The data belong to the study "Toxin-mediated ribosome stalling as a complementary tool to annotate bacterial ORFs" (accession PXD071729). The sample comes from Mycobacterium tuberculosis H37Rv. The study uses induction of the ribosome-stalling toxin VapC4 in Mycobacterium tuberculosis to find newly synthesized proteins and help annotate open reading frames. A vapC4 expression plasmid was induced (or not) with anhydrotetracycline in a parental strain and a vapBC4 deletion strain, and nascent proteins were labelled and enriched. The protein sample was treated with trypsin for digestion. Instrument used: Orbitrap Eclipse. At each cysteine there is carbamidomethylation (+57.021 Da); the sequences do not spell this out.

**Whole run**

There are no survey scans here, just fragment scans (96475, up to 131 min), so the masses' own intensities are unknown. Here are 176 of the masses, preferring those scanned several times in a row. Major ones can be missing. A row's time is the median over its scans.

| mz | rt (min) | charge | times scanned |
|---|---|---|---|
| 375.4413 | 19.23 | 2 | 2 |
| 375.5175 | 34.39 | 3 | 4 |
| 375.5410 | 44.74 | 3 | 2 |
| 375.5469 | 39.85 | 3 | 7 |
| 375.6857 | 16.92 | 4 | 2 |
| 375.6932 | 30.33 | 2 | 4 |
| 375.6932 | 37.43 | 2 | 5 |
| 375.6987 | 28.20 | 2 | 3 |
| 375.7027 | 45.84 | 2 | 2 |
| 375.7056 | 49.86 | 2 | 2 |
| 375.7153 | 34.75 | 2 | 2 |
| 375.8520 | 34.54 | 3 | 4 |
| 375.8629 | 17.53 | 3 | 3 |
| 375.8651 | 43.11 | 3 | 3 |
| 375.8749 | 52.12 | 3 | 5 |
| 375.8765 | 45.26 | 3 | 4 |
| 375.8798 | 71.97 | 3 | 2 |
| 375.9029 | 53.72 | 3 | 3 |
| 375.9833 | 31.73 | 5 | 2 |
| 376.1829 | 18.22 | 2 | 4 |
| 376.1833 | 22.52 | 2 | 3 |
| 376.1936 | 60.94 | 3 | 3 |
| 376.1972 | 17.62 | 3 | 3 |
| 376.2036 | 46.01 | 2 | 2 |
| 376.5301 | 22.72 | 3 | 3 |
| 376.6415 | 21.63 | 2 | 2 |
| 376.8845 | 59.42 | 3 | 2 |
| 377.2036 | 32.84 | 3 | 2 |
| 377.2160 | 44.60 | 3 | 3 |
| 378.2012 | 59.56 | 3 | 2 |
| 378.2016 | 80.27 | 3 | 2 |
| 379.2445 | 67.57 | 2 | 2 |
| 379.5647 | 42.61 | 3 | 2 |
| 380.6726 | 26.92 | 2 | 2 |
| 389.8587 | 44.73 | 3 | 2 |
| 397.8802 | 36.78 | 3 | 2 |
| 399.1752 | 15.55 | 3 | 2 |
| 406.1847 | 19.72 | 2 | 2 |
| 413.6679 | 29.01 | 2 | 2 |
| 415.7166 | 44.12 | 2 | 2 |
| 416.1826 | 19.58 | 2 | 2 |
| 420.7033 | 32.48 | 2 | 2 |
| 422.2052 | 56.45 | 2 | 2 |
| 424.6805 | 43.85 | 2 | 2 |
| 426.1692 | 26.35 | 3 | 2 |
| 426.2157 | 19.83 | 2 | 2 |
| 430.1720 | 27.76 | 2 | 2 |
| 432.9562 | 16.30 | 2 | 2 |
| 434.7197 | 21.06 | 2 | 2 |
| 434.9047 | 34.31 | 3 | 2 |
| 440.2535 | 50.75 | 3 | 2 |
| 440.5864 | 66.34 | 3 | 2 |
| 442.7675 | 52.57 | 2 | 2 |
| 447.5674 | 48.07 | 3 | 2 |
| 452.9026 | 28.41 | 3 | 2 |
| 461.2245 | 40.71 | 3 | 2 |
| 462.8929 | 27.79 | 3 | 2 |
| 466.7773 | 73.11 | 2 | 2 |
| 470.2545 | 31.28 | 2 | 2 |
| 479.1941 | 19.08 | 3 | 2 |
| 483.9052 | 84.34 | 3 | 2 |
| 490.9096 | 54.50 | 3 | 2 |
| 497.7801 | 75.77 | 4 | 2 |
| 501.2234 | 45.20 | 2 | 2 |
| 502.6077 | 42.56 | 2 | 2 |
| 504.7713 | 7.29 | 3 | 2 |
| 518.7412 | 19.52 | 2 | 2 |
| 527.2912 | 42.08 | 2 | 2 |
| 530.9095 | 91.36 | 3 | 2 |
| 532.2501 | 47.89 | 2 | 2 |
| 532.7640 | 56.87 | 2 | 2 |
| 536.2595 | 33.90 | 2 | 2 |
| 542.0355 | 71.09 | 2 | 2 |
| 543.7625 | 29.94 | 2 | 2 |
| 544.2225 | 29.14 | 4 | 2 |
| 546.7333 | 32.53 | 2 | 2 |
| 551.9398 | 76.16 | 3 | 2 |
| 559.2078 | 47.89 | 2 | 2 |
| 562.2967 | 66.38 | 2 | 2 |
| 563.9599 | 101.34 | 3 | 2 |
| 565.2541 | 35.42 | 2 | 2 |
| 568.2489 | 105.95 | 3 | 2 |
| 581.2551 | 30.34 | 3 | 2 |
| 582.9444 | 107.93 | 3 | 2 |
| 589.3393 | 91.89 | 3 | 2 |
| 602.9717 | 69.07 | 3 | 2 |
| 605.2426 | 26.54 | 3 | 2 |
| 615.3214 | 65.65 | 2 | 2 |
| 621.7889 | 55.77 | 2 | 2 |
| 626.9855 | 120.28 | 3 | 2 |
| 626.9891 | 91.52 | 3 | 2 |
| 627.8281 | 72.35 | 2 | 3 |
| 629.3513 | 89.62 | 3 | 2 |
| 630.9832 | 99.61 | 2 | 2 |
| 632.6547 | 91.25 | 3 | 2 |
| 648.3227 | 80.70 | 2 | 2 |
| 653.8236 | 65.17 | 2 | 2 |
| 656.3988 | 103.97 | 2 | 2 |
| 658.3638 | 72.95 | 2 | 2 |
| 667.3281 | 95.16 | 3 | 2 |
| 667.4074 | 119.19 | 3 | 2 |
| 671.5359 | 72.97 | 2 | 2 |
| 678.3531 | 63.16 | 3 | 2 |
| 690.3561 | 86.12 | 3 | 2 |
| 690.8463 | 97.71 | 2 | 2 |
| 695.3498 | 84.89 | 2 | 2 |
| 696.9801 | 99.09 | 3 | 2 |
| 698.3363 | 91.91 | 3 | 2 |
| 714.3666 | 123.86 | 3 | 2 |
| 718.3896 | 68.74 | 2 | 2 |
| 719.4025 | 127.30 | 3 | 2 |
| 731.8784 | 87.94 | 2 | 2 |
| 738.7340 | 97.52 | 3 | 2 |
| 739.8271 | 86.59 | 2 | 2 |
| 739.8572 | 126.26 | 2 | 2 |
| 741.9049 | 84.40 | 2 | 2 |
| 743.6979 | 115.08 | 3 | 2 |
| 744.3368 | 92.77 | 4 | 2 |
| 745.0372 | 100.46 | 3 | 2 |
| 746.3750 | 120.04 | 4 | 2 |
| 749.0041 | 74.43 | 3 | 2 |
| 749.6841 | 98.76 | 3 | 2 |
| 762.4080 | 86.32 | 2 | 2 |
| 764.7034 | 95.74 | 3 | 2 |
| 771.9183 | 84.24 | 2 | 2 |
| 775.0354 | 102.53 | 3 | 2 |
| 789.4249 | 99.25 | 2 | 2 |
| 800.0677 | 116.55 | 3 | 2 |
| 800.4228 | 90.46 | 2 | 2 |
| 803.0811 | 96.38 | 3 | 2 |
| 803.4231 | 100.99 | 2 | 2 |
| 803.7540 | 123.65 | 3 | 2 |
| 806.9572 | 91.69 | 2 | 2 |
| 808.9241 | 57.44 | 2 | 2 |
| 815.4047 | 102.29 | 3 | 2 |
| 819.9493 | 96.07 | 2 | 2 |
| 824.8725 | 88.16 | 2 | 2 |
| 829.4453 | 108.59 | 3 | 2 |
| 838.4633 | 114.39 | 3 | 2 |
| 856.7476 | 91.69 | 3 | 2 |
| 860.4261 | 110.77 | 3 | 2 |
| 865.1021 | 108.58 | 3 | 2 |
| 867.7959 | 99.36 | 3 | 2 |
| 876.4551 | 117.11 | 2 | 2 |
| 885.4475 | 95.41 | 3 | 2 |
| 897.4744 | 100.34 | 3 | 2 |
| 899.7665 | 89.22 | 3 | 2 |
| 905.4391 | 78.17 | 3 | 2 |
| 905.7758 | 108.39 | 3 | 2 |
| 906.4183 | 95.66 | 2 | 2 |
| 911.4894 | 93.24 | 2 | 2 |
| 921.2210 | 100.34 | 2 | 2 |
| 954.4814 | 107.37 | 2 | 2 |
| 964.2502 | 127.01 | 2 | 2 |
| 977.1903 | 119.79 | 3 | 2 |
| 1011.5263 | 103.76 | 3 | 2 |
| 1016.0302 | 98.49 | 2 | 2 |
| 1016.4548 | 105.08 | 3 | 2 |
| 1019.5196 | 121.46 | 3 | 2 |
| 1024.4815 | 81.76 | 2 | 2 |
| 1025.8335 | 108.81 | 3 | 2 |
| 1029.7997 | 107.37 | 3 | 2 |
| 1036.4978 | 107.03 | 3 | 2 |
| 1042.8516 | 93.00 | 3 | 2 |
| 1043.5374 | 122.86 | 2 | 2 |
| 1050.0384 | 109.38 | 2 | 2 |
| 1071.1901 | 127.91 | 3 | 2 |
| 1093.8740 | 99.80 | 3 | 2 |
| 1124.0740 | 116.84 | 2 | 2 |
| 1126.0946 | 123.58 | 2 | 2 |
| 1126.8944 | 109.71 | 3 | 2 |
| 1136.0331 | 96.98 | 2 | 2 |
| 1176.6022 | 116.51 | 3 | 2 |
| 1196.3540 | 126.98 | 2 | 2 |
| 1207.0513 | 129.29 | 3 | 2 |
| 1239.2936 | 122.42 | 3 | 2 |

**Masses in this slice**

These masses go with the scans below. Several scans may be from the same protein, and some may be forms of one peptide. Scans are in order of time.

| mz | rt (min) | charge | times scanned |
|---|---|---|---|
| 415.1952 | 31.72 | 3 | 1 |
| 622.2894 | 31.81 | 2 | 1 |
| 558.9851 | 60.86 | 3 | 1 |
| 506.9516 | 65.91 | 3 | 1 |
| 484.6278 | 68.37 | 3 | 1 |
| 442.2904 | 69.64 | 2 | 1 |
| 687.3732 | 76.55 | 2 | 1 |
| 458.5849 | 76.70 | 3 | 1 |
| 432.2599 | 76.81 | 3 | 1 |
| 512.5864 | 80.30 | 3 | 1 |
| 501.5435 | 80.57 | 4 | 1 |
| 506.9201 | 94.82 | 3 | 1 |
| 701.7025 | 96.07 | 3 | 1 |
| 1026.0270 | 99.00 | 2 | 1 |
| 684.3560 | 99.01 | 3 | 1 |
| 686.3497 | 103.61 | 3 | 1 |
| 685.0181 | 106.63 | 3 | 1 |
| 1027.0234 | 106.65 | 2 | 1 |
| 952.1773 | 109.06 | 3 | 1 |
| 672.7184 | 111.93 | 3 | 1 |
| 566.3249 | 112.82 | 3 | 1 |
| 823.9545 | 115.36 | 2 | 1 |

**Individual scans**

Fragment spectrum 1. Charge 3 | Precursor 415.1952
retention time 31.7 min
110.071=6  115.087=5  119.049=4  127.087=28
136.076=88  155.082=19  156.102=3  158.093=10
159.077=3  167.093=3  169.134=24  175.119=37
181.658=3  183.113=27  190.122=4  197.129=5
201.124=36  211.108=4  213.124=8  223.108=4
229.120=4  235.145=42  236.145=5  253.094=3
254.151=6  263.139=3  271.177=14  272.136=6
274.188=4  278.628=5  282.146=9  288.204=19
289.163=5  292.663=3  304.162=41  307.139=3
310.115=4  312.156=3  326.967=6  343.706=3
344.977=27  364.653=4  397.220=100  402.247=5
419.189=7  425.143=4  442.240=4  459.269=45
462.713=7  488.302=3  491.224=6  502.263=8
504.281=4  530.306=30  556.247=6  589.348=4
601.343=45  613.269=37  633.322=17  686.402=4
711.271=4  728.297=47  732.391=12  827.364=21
Marked peaks:
175.119 → y1
304.162 → y2
419.189 → y3
556.247 → y4
278.628 → y4²⁺
613.269 → y5
307.139 → y5²⁺
728.297 → y6
364.653 → y6²⁺
827.364 → y7
462.713 → y8²⁺
491.224 → y9²⁺
263.139 → b2
158.093 → y1-NH3
711.271 → y6-NH3
235.145 → a2
254.151 → internal VGP
310.115 → internal DGH
312.156 → internal PVD
425.143 → internal DGHD
110.071 → imm H
136.076 → imm Y
Shortlist: {"YVGPVDGHDER": "very high"}
From: 1-deoxy-D-xylulose-5-phosphate synthase (dxs, P9WNS3)

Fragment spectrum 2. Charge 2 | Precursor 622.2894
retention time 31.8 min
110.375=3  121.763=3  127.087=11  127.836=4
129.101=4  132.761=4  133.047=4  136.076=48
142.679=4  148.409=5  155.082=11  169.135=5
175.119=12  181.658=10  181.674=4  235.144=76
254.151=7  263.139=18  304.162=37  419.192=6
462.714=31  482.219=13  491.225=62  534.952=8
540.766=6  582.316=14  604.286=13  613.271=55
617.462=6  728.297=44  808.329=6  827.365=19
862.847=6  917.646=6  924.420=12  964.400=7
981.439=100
Same neutral mass as scan 1, at another charge and at about the same time. Shared peaks include scan 1's y1, y2, y3, y5, y6, y7, y8²⁺ and y9²⁺.
Marked peaks:
175.119 → y1
304.162 → y2
419.192 → y3
613.271 → y5
728.297 → y6
827.365 → y7
924.420 → y8
462.714 → y8²⁺
981.439 → y9
491.225 → y9²⁺
263.139 → b2
482.219 → y9-H2O²⁺
235.144 → a2
127.087 → internal GP-CO
155.082 → internal GP
254.151 → internal VGP
136.076 → imm Y
Shortlist: {"YVGPVDGHDER": "very high"}
From: 1-deoxy-D-xylulose-5-phosphate synthase (dxs, P9WNS3)

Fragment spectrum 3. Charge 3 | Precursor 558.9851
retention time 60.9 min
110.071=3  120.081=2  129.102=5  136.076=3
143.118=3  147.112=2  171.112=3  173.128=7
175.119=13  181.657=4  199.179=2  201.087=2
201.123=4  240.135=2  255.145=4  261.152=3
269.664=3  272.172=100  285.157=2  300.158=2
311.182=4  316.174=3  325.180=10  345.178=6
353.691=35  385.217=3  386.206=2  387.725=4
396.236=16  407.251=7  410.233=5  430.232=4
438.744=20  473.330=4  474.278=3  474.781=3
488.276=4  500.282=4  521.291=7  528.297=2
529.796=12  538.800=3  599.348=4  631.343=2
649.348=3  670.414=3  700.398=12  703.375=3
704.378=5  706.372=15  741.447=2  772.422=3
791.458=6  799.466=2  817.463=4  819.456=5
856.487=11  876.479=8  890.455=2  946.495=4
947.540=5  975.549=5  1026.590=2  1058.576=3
Marked peaks:
175.119 → y1
272.172 → y2
500.282 → y4
599.348 → y5
700.398 → y6
799.466 → y7
856.487 → y8
1026.590 → y10
703.375 → y13²⁺
407.251 → b3
521.291 → b4
261.152 → b4²⁺
649.348 → b5
325.180 → b5²⁺
706.372 → b6
353.691 → b6²⁺
819.456 → b7
410.233 → b7²⁺
876.479 → b8
438.744 → b8²⁺
975.549 → b9
488.276 → b9²⁺
538.800 → b10²⁺
255.145 → y2-NH3
631.343 → b5-H2O
316.174 → b5-H2O²⁺
345.178 → b6-NH3²⁺
430.232 → b8-NH3²⁺
1058.576 → b10-H2O
529.796 → b10-H2O²⁺
791.458 → a7
143.118 → internal GI-CO
171.112 → internal GI
173.128 → internal VT-CO
201.123 → internal VT
110.071 → imm H
Shortlist: {"RLHNQGIGVTVIDPR": "very high"}
From: 1-deoxy-D-xylulose-5-phosphate synthase (dxs, P9WNS3)

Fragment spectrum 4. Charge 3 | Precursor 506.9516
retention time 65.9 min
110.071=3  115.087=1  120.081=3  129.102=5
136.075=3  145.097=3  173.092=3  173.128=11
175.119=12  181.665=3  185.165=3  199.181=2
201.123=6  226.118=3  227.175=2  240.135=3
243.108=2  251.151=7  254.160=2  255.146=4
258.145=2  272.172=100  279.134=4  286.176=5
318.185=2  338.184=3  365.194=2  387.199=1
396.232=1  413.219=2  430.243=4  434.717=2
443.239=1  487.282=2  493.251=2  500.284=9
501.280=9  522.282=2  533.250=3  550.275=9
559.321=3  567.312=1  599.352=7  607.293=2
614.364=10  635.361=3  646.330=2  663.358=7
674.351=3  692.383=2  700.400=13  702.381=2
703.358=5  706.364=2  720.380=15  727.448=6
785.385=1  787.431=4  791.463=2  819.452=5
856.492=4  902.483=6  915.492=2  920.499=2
Against scan 3, this peptide measures about 156.10 Da lighter. Shared peaks include scan 3's y1, y2, y4, y5, y6 and y8. Moved by the same mass: scan 3's b3 to 251.151 (b2 here), b4 to 365.194 (b3 here), b5 to 493.251 (b4 here), b6 to 550.275 (b5 here), b7 to 663.358 (b6 here).
Marked peaks:
175.119 → y1
272.172 → y2
387.199 → y3
500.284 → y4
599.352 → y5
700.400 → y6
856.492 → y8
251.151 → b2
365.194 → b3
493.251 → b4
550.275 → b5
663.358 → b6
720.380 → b7
819.452 → b8
920.499 → b9
254.160 → y2-H2O
255.146 → y2-NH3
533.250 → b5-NH3
646.330 → b6-NH3
703.358 → b7-NH3
902.483 → b9-H2O
522.282 → a5
635.361 → a6
692.383 → a7
501.280 → parent-NH3³⁺
173.128 → internal VT-CO
201.123 → internal VT
240.135 → internal GVT-H2O
243.108 → internal NQ
258.145 → internal GVT
110.071 → imm H
Shortlist: {"LHNQGIGVTVIDPR": "very high"}
From: 1-deoxy-D-xylulose-5-phosphate synthase (dxs, P9WNS3)

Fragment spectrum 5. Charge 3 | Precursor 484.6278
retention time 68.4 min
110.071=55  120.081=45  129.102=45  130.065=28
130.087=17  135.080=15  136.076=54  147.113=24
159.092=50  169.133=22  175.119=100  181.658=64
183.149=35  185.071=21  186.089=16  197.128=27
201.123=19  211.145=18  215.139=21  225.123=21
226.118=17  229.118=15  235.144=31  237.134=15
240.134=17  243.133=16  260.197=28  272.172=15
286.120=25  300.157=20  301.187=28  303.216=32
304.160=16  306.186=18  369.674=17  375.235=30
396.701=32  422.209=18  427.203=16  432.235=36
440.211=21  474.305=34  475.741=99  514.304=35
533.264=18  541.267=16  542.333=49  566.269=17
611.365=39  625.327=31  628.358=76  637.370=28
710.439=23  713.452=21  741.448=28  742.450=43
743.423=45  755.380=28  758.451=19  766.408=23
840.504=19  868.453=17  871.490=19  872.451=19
Marked peaks:
175.119 → y1
375.235 → y3
474.305 → y4
611.365 → y5
306.186 → y5²⁺
710.439 → y6
432.235 → b4
628.358 → b6
741.448 → b7
840.504 → b8
713.452 → a7
226.118 → internal GAP
110.071 → imm H
120.081 → imm F
742.450 → b7+i
Shortlist: {"RFGAPVIVHVVTR selected as M+1": "very high"}
From: 1-deoxy-D-xylulose-5-phosphate synthase (dxs, P9WNS3)

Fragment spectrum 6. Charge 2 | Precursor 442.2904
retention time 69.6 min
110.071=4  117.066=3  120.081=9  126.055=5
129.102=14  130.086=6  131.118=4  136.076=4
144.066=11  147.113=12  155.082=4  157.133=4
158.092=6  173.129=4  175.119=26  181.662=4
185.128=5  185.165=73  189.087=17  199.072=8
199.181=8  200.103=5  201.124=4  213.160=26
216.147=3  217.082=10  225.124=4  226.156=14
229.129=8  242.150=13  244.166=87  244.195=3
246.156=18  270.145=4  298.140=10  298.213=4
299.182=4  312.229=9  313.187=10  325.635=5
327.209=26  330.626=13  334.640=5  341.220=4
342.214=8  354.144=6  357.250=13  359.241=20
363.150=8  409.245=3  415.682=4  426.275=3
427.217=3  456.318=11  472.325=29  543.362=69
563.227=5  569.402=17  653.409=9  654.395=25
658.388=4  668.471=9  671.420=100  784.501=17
Marked peaks:
175.119 → y1
246.156 → y2
359.241 → y3
472.325 → y4
543.362 → y5
671.420 → y6
784.501 → y7
213.160 → b2
341.220 → b3
158.092 → y1-NH3
229.129 → y2-NH3
342.214 → y3-NH3
654.395 → y6-NH3
185.165 → a2
157.133 → internal AL-CO
185.128 → internal AL
200.103 → internal QA
242.150 → internal LQ
298.213 → internal ALL
313.187 → internal LQA
426.275 → internal LQAL
Shortlist: {"VLQALLAR": "very high"}
From: Pantothenate kinase (coaA, P9WPA7)
Probably co-isolated: DTVIVLPK, 2+, precursor 442.78. Ions: y1 147.113, b2 217.082, y2 244.166, y3 357.250, y4 456.318, y5 569.402, y6 668.471

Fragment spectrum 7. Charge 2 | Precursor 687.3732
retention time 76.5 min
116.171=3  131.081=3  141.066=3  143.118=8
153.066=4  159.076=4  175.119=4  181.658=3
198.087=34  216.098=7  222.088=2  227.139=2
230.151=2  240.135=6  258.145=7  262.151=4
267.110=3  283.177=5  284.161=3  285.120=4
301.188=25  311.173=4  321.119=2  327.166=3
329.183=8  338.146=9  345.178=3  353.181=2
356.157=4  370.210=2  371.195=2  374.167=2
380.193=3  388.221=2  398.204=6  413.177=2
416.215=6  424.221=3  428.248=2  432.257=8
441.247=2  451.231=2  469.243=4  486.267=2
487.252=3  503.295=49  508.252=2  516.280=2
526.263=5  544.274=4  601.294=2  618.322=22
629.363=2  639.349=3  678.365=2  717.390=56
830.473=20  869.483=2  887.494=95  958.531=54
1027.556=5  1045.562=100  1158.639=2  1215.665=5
Marked peaks:
175.119 → y1
262.151 → y2
432.257 → y4
503.295 → y5
618.322 → y6
717.390 → y7
830.473 → y8
887.494 → y9
958.531 → y10
1045.562 → y11
1158.639 → y12
1215.665 → y13
159.076 → b2
216.098 → b3
329.183 → b4
416.215 → b5
487.252 → b6
544.274 → b7
486.267 → y5-NH3
601.294 → y6-NH3
869.483 → y9-H2O
1027.556 → y11-H2O
141.066 → b2-H2O
198.087 → b3-H2O
311.173 → b4-H2O
398.204 → b5-H2O
469.243 → b6-H2O
526.263 → b7-H2O
639.349 → b8-H2O
131.081 → a2
301.188 → a4
388.221 → a5
516.280 → a7
678.365 → parent-H2O²⁺
240.135 → internal SGL-H2O
258.145 → internal SGL
345.178 → internal SGLS
Shortlist: {"ASGLSAGIVDAGLSR": "very high"}
From: MoaB/Mog domain-containing protein (moaB2, O53897)

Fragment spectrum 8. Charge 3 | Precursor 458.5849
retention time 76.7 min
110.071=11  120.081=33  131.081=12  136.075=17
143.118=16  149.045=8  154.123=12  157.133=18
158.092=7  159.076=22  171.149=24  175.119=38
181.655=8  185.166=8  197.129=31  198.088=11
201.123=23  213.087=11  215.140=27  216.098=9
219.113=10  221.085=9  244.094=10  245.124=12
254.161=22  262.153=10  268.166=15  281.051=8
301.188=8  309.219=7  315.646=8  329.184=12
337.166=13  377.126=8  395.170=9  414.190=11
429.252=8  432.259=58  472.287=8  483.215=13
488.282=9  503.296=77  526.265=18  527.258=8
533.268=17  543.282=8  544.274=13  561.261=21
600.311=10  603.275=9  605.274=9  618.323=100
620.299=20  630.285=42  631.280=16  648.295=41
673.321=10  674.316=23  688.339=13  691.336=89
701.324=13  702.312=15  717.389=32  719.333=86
Same neutral mass as scan 7, in a different charge state and at about the same time. Recurring here: that scan's b4, b7, y1, y2, y4, y5, y6 and y7.
Marked peaks:
175.119 → y1
262.153 → y2
432.259 → y4
503.296 → y5
618.323 → y6
717.389 → y7
159.076 → b2
216.098 → b3
329.184 → b4
544.274 → b7
158.092 → y1-NH3
245.124 → y2-NH3
600.311 → y6-H2O
198.088 → b3-H2O
526.265 → b7-H2O
131.081 → a2
301.188 → a4
244.094 → internal DAG
Shortlist: {"ASGLSAGIVDAGLSR": "very high"}
From: MoaB/Mog domain-containing protein (moaB2, O53897)

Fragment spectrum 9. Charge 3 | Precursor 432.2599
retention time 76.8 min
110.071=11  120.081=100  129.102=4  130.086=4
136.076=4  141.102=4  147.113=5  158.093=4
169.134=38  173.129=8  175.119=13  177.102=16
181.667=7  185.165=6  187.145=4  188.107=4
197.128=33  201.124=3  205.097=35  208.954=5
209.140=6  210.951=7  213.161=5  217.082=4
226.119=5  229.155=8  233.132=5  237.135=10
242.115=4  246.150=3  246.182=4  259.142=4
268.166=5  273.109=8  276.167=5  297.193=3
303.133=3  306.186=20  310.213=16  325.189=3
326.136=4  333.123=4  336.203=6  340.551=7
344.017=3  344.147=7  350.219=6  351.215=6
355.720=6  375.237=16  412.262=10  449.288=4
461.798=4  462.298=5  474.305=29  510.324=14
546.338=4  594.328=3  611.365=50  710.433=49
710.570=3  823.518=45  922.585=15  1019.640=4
Marked peaks:
175.119 → y1
276.167 → y2
375.237 → y3
474.305 → y4
611.365 → y5
306.186 → y5²⁺
710.433 → y6
355.720 → y6²⁺
823.518 → y7
412.262 → y7²⁺
922.585 → y8
461.798 → y8²⁺
1019.640 → y9
510.324 → y9²⁺
340.551 → y9³⁺
205.097 → b2
158.093 → y1-NH3
259.142 → y2-NH3
177.102 → a2
169.134 → internal PV-CO
173.129 → internal VT-CO
185.165 → internal VI-CO
197.128 → internal PV
201.124 → internal VT
209.140 → internal VH-CO
213.161 → internal VI
226.119 → internal GAP
237.135 → internal VH
268.166 → internal APV
310.213 → internal PVI
325.189 → internal GAPV
336.203 → internal VHV
350.219 → internal IVH
449.288 → internal VIVH
546.338 → internal PVIVH
110.071 → imm H
120.081 → imm F
462.298 → y8²⁺+i
Shortlist: {"FGAPVIVHVVTR": "very high"}
From: 1-deoxy-D-xylulose-5-phosphate synthase (dxs, P9WNS3)

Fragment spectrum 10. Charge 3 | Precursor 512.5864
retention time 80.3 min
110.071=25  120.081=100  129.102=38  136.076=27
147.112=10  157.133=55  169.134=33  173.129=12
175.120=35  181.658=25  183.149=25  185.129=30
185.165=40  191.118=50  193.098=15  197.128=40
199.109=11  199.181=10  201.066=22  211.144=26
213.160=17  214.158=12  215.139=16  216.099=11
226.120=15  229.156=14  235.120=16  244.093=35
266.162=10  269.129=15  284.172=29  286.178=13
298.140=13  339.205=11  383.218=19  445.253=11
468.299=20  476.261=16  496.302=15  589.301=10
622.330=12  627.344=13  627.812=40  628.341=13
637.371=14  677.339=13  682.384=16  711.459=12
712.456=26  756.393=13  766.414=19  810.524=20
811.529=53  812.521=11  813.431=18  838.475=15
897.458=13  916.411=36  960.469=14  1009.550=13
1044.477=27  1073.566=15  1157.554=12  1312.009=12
Marked peaks:
147.112 → y1
284.172 → y2
468.299 → y4
682.384 → y6
813.431 → y7
960.469 → y8
1073.566 → y9
129.102 → y1-H2O
266.162 → y2-H2O
1009.550 → y9-CH4SO
191.118 → a2
110.071 → imm H
120.081 → imm F
Shortlist: {"AFDQIM[Oxidation]MDVALHK selected as M+1": "high"}
From: 1-deoxy-D-xylulose-5-phosphate synthase (dxs, P9WNS3)

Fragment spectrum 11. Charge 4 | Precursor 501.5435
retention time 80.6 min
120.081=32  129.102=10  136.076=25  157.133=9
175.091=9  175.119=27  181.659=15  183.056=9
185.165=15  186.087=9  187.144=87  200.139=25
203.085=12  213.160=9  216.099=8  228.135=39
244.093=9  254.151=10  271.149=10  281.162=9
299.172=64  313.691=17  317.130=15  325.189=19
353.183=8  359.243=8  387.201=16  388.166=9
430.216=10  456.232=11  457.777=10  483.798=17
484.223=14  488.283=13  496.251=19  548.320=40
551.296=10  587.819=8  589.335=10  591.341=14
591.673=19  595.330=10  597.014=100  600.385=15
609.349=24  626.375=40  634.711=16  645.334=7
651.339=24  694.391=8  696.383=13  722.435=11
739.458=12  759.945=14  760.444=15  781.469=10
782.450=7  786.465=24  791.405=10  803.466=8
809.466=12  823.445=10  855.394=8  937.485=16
Marked peaks:
175.119 → y1
626.375 → y5
313.691 → y5²⁺
739.458 → y6
483.798 → y8²⁺
548.320 → y9²⁺
759.945 → y13²⁺
597.014 → y15³⁺
634.711 → y16³⁺
696.383 → b6
809.466 → b7
609.349 → y5-NH3
722.435 → y6-NH3
589.335 → y10-NH3²⁺
187.144 → a2
781.469 → a7
325.189 → internal PNL
760.444 → y13²⁺+i
Shortlist: {"TINRPNLVENILPTRPR": "very high"}
From: Pantothenate kinase (coaA, P9WPA7)

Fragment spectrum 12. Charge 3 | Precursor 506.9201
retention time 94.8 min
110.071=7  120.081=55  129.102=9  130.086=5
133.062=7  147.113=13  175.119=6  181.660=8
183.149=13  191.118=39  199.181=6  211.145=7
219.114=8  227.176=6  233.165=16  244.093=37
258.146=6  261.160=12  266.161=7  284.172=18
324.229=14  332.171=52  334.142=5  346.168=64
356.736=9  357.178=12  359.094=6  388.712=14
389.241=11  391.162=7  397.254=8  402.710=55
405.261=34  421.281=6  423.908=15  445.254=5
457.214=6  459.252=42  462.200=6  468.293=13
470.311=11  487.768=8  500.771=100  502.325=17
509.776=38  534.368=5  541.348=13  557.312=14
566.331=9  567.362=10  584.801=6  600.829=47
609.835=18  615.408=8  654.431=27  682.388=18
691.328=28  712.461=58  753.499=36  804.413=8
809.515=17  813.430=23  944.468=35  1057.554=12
Marked peaks:
147.113 → y1
284.172 → y2
397.254 → y3
468.293 → y4
567.362 → y5
682.388 → y6
813.430 → y7
944.468 → y8
1057.554 → y9
219.114 → b2
334.142 → b3
462.200 → b4
129.102 → y1-H2O
130.086 → y1-NH3
266.161 → y2-H2O
584.801 → y10-NH3²⁺
191.118 → a2
357.178 → internal DQI
391.162 → internal FDQ
110.071 → imm H
120.081 → imm F
Shortlist: {"AFDQIMMDVALHK": "very high"}
From: 1-deoxy-D-xylulose-5-phosphate synthase (dxs, P9WNS3)
Probably co-isolated: GRENPHILTLSPPILLEK, 4+, precursor 507.55. Ions: y3 389.241, b4 457.214, y4 502.325, y5 615.408, b6 691.328, y6 712.461, b7 804.413, y7 809.515

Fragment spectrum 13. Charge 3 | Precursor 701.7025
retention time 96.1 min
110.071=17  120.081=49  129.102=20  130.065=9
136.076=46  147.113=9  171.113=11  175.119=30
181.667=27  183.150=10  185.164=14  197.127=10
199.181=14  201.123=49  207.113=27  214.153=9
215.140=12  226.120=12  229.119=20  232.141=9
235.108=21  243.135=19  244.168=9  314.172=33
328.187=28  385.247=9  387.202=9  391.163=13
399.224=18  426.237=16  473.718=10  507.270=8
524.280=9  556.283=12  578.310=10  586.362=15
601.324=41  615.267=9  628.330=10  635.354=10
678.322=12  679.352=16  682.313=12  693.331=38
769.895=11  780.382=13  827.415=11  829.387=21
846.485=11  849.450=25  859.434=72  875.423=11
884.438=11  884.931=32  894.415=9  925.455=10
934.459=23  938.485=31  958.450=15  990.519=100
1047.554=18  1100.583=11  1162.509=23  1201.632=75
Marked peaks:
175.119 → y1
507.270 → y4
578.310 → y5
679.352 → y6
849.450 → y8
1047.554 → y10
524.280 → y10²⁺
1201.632 → y12
601.324 → y12²⁺
229.119 → b2
328.187 → b3
399.224 → b4
884.438 → b9-H2O
201.123 → a2
385.247 → internal VAIT
391.163 → internal TAAM[Oxidation]
120.081 → imm F
Shortlist: {"DIVAITAAM[Oxidation]PGPTGLTAFGQR": "very high"}
From: 1-deoxy-D-xylulose-5-phosphate synthase (dxs, P9WNS3)

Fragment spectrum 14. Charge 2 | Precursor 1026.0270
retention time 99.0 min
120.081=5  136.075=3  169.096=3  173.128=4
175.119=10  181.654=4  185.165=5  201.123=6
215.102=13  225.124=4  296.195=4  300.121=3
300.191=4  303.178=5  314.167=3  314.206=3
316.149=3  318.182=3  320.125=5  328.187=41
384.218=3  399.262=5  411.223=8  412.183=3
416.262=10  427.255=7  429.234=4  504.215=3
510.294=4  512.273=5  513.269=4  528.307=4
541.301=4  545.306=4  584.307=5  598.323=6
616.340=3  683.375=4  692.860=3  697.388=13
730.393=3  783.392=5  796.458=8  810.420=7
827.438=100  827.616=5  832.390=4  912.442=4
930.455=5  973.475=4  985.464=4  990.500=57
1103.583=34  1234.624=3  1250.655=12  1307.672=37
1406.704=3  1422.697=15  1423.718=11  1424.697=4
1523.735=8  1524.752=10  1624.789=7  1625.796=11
Marked peaks:
175.119 → y1
303.178 → y2
416.262 → y3
545.306 → y4
616.340 → y5
730.393 → y6
827.438 → y7
990.500 → y8
1103.583 → y9
1250.655 → y10
1307.672 → y11
1422.697 → y12
1523.735 → y13
1624.789 → y14
215.102 → b2
328.187 → b3
427.255 → b4
528.307 → b5
598.323 → y5-H2O
810.420 → y7-NH3
973.475 → y8-NH3
510.294 → b5-H2O
783.392 → b8-H2O
930.455 → b9-H2O
300.191 → a3
399.262 → a4
173.128 → internal VT-CO
201.123 → internal VT
296.195 → internal LVT-H2O
314.206 → internal LVT
318.182 → internal GFL
320.125 → internal DGF
412.183 → internal PNAE
429.234 → internal DLVT
120.081 → imm F
136.075 → imm Y
1625.796 → y14+i
Shortlist: {"VDLVTTDGFLYPNAELQR": "very high"}
From: Pantothenate kinase (coaA, P9WPA7)

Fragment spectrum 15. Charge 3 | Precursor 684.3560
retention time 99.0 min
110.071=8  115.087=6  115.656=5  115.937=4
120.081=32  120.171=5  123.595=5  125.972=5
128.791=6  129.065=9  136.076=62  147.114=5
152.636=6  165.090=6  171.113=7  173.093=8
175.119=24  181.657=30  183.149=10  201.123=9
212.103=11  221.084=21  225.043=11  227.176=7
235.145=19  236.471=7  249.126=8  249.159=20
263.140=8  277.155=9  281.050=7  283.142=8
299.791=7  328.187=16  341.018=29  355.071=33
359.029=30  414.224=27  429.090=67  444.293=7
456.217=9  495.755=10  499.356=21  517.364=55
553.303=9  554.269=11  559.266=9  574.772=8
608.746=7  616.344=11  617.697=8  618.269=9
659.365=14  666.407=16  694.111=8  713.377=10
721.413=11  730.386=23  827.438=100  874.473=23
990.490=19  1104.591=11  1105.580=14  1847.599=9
Same neutral mass as scan 14, at another charge and at about the same time. Shared peaks include that scan's b3, y1, y5, y6 and y7.
Marked peaks:
175.119 → y1
616.344 → y5
730.386 → y6
827.438 → y7
414.224 → y7²⁺
495.755 → y8²⁺
328.187 → b3
283.142 → internal PNA
120.081 → imm F
136.076 → imm Y
Shortlist: {"VDLVTTDGFLYPNAELQR": "high"}
From: Pantothenate kinase (coaA, P9WPA7)

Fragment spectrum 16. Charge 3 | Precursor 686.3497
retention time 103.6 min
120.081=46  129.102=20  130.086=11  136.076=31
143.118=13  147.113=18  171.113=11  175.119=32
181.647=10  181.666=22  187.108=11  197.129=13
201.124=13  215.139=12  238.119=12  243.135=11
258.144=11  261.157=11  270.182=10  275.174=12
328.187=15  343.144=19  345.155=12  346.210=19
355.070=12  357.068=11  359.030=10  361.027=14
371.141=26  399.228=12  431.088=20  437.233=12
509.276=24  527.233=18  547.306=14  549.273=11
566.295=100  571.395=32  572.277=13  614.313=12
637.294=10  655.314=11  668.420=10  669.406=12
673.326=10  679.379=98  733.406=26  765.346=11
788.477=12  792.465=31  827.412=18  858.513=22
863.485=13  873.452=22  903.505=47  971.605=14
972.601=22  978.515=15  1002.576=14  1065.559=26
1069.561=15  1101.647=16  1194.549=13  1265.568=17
Marked peaks:
147.113 → y1
275.174 → y2
346.210 → y3
509.276 → y4
566.295 → y5
679.379 → y6
792.465 → y7
863.485 → y8
978.515 → y9
1065.559 → y10
171.113 → b2
572.277 → b6
673.326 → b7
1194.549 → b12
1265.568 → b13
129.102 → y1-H2O
130.086 → y1-NH3
258.144 → y2-NH3
549.273 → y5-NH3
655.314 → b7-H2O
827.412 → b9-H2O
143.118 → a2
345.155 → internal PGW[Trp->Kynurenin]
120.081 → imm F
136.076 → imm Y
Shortlist: {"VAGPGW[Trp->Kynurenin]TATFSDALIGYAQK": "high"}
From: 1-deoxy-D-xylulose-5-phosphate synthase (dxs, P9WNS3)

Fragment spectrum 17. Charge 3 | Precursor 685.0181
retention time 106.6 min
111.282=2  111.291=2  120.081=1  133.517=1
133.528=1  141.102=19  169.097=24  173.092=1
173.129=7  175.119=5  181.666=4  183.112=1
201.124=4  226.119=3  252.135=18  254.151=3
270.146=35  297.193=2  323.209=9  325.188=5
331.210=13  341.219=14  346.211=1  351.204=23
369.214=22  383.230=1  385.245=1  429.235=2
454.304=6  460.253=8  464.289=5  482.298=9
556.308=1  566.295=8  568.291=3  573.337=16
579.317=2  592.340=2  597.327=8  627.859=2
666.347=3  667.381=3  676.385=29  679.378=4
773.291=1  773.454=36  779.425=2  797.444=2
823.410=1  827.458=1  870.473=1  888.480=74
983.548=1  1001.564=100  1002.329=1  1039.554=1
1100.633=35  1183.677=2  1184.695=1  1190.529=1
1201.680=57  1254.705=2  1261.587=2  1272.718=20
Relative to scan 16, the neutral mass is about 3.99 Da lighter. Shared peaks include that scan's y3, y5 and y6. Shifted by that mass: that scan's b6 to 568.291, b13 to 1261.587.
Marked peaks:
346.211 → y3
566.295 → y5
679.378 → y6
325.188 → b4
568.291 → b6
1261.587 → b13
823.410 → b9-H2O
297.193 → a4
120.081 → imm F
Shortlist: {"VAGPGWTATFSDALIGYAQK": "high"}
From: 1-deoxy-D-xylulose-5-phosphate synthase (dxs, P9WNS3)

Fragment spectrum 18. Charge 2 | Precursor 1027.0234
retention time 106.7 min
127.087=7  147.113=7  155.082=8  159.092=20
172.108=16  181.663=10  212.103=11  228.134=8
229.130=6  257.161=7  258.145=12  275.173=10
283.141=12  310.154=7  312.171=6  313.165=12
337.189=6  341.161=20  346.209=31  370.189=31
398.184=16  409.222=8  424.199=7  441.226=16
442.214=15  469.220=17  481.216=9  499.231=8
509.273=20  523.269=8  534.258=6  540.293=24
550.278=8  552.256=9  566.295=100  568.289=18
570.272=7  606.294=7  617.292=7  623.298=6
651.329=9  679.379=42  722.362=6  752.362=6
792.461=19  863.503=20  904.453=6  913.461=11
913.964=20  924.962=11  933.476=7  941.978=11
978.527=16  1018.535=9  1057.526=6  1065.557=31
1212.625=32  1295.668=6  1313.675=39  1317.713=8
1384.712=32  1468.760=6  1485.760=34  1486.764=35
Same neutral mass as scan 17, at another charge and at about the same time. Recurring here: that scan's b6, y3, y5 and y6.
Marked peaks:
147.113 → y1
275.173 → y2
346.209 → y3
509.273 → y4
566.295 → y5
679.379 → y6
792.461 → y7
863.503 → y8
978.527 → y9
1065.557 → y10
1212.625 → y11
1313.675 → y12
1384.712 → y13
1485.760 → y14
913.461 → y17²⁺
941.978 → y18²⁺
228.134 → b3
568.289 → b6
257.161 → y2-H2O
258.145 → y2-NH3
1295.668 → y12-H2O
904.453 → y17-H2O²⁺
550.278 → b6-H2O
651.329 → b7-H2O
722.362 → b8-H2O
540.293 → a6
127.087 → internal GP-CO
155.082 → internal GP
212.103 → internal GPG
283.141 → internal AGPG
341.161 → internal PGW
398.184 → internal GPGW
159.092 → imm W
913.964 → y17²⁺+i
1486.764 → y14+i
Shortlist: {"VAGPGWTATFSDALIGYAQK": "very high"}
From: 1-deoxy-D-xylulose-5-phosphate synthase (dxs, P9WNS3)

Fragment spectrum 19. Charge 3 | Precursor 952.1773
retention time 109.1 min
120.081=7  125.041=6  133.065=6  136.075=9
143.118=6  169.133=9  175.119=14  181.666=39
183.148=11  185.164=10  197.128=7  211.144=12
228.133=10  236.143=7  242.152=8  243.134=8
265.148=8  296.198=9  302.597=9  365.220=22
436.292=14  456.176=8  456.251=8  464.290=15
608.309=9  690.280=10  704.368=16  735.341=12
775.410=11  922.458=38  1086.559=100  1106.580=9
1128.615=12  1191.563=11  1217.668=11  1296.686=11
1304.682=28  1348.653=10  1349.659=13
Marked peaks:
175.119 → y1
704.368 → y6
1086.559 → y10
775.410 → y15²⁺
922.458 → b8
1217.668 → b11
1304.682 → b12
296.198 → internal PVV
365.220 → internal PGPL
120.081 → imm F
Shortlist: {"DRPEEPVVPVVSPGPLVPVADFGPLDR selected as M+1": "low"}
From: Polyprenol-phosphate-mannose--protein mannosyltransferase (pmt, P9WN05), if the peptide is right

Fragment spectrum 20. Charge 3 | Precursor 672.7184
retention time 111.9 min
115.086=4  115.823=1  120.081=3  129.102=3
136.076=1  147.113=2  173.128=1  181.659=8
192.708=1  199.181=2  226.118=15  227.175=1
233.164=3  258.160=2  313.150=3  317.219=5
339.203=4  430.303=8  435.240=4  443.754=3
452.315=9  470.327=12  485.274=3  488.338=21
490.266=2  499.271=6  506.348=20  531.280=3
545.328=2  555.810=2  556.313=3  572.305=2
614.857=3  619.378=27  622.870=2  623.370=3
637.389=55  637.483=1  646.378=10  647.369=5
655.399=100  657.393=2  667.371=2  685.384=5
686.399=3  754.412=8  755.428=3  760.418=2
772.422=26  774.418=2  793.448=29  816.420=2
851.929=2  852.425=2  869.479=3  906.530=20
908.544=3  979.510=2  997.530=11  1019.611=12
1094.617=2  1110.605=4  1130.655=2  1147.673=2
Marked peaks:
147.113 → y1
317.219 → y3
430.303 → y4
545.328 → y5
646.378 → y6
793.448 → y7
906.530 → y8
1019.611 → y9
1147.673 → y10
622.870 → y11²⁺
485.274 → b5
572.305 → b6
685.384 → b7
772.422 → b8
869.479 → b9
435.240 → b9²⁺
997.530 → b10
499.271 → b10²⁺
1110.605 → b11
555.810 → b11²⁺
129.102 → y1-H2O
1130.655 → y10-NH3
667.371 → b7-H2O
754.412 → b8-H2O
979.510 → b10-H2O
490.266 → b10-H2O²⁺
657.393 → a7
313.150 → internal SPQ
339.203 → internal PQL
120.081 → imm F
556.313 → b11²⁺+i
623.370 → y11²⁺+i
Shortlist: {"AGIKDSLSPQLLFTDLGLK": "very high"}
From: 1-deoxy-D-xylulose-5-phosphate synthase (dxs, P9WNS3)

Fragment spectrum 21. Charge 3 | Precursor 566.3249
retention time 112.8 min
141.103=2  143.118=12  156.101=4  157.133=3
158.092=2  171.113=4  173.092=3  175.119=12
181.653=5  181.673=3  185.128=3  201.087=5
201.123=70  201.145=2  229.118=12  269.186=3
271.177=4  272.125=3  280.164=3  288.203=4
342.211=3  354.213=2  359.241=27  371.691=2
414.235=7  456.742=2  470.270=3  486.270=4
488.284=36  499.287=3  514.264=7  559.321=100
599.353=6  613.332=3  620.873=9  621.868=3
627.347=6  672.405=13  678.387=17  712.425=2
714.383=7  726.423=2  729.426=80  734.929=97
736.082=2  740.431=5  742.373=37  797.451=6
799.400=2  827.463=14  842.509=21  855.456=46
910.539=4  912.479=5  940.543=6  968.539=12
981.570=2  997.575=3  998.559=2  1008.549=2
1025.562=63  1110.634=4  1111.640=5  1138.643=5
Marked peaks:
175.119 → y1
288.203 → y2
359.241 → y3
488.284 → y4
559.321 → y5
280.164 → y5²⁺
672.405 → y6
729.426 → y7
842.509 → y8
620.873 → y11²⁺
678.387 → y12²⁺
734.929 → y13²⁺
229.118 → b2
613.332 → b5
742.373 → b6
371.691 → b6²⁺
855.456 → b7
968.539 → b8
1025.562 → b9
1138.643 → b10
158.092 → y1-NH3
271.177 → y2-NH3
342.211 → y3-NH3
470.270 → y4-H2O
201.123 → a2
714.383 → a6
827.463 → a7
940.543 → a8
997.575 → a9
143.118 → internal LG-CO
157.133 → internal IA-CO
171.113 → internal LG
173.092 → internal AE-CO
185.128 → internal IA
201.087 → internal AE
272.125 → internal AEA
514.264 → internal LDRE
Shortlist: {"DILDREILGIAEAIR": "very high"}
From: MoaB/Mog domain-containing protein (moaB2, O53897)

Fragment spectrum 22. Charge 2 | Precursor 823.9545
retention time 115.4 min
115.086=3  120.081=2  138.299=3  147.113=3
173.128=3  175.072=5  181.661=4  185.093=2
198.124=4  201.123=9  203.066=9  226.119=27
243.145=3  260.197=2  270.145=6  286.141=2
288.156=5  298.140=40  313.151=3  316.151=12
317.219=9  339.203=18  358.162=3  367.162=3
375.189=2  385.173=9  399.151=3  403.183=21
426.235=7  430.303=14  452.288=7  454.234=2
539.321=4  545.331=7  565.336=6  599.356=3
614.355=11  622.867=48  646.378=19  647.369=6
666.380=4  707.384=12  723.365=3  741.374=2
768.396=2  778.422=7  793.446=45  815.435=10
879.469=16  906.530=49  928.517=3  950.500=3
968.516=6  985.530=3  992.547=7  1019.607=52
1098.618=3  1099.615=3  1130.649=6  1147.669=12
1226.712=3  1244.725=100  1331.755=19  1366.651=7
Compared with scan 20, this peptide measures about 369.24 Da lighter. Shared peaks include scan 20's y4, y5, y6, y7, y8, y9, y10 and y11²⁺. Moved by the same mass: that scan's b6 to 203.066 (b2 here), b7 to 316.151 (b3 here), b8 to 403.183 (b4 here), b11 to 741.374 (b7 here).
Marked peaks:
147.113 → y1
260.197 → y2
317.219 → y3
430.303 → y4
545.331 → y5
646.378 → y6
793.446 → y7
906.530 → y8
1019.607 → y9
1147.669 → y10
1244.725 → y11
622.867 → y11²⁺
1331.755 → y12
666.380 → y12²⁺
203.066 → b2
316.151 → b3
403.183 → b4
741.374 → b7
1130.649 → y10-NH3
565.336 → y10-H2O²⁺
1226.712 → y11-H2O
614.355 → y11-NH3²⁺
298.140 → b3-H2O
385.173 → b4-H2O
723.365 → b7-H2O
175.072 → a2
288.156 → a3
375.189 → a4
815.435 → parent-NH3²⁺
173.128 → internal SL-CO
185.093 → internal SP
198.124 → internal PQ-CO
201.123 → internal SL
226.119 → internal PQ
286.141 → internal DLG
313.151 → internal SPQ
339.203 → internal PQL
426.235 → internal LSPQ
452.288 → internal PQLL
599.356 → internal PQLLF
120.081 → imm F
Shortlist: {"DSLSPQLLFTDLGLK": "very high"}
From: 1-deoxy-D-xylulose-5-phosphate synthase (dxs, P9WNS3)

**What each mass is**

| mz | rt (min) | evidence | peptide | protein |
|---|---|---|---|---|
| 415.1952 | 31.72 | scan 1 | YVGPVDGHDER | dxs |
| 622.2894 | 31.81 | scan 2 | YVGPVDGHDER | dxs |
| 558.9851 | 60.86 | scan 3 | RLHNQGIGVTVIDPR | dxs |
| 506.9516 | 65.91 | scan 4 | LHNQGIGVTVIDPR | dxs |
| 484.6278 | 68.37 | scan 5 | RFGAPVIVHVVTR selected as M+1 | dxs |
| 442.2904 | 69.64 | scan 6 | VLQALLAR | coaA |
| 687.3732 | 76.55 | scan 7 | ASGLSAGIVDAGLSR | moaB2 |
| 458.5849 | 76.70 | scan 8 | ASGLSAGIVDAGLSR | moaB2 |
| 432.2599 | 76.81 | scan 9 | FGAPVIVHVVTR | dxs |
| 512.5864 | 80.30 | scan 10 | AFDQIM[Oxidation]MDVALHK selected as M+1 | dxs |
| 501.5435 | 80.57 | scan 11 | TINRPNLVENILPTRPR | coaA |
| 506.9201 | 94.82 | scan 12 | AFDQIMMDVALHK | dxs |
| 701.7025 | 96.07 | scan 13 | DIVAITAAM[Oxidation]PGPTGLTAFGQR | dxs |
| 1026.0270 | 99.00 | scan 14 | VDLVTTDGFLYPNAELQR | coaA |
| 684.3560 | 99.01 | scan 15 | VDLVTTDGFLYPNAELQR | coaA |
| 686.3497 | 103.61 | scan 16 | VAGPGW[Trp->Kynurenin]TATFSDALIGYAQK | dxs |
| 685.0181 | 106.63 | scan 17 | VAGPGWTATFSDALIGYAQK | dxs |
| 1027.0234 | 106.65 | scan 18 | VAGPGWTATFSDALIGYAQK | dxs |
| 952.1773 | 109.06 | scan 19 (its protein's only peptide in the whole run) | DRPEEPVVPVVSPGPLVPVADFGPLDR selected as M+1 (uncertain) | pmt, if the peptide is right (rests on one peptide) |
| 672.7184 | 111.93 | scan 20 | AGIKDSLSPQLLFTDLGLK | dxs |
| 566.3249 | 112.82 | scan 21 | DILDREILGIAEAIR | moaB2 |
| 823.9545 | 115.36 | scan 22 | DSLSPQLLFTDLGLK | dxs |

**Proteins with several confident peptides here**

- Scans 1, 2, 3, 4, 5, 9, 10, 12, 13, 16, 17, 18, 20 and 22: 10 peptides of 1-deoxy-D-xylulose-5-phosphate synthase (dxs, P9WNS3). These scans cover residues 227-256, 267-279, 311-330, 333-353, 394-406 and 521-535 of its 638 residues.
- Scans 6, 11, 14 and 15: 3 peptides of Pantothenate kinase (coaA, P9WPA7). These scans cover residues 109-116, 123-140 and 275-291 of its 312 residues.
- Scans 7, 8 and 21: 2 peptides of MoaB/Mog domain-containing protein (moaB2, O53897). These scans cover residues 108-137 of its 181 residues.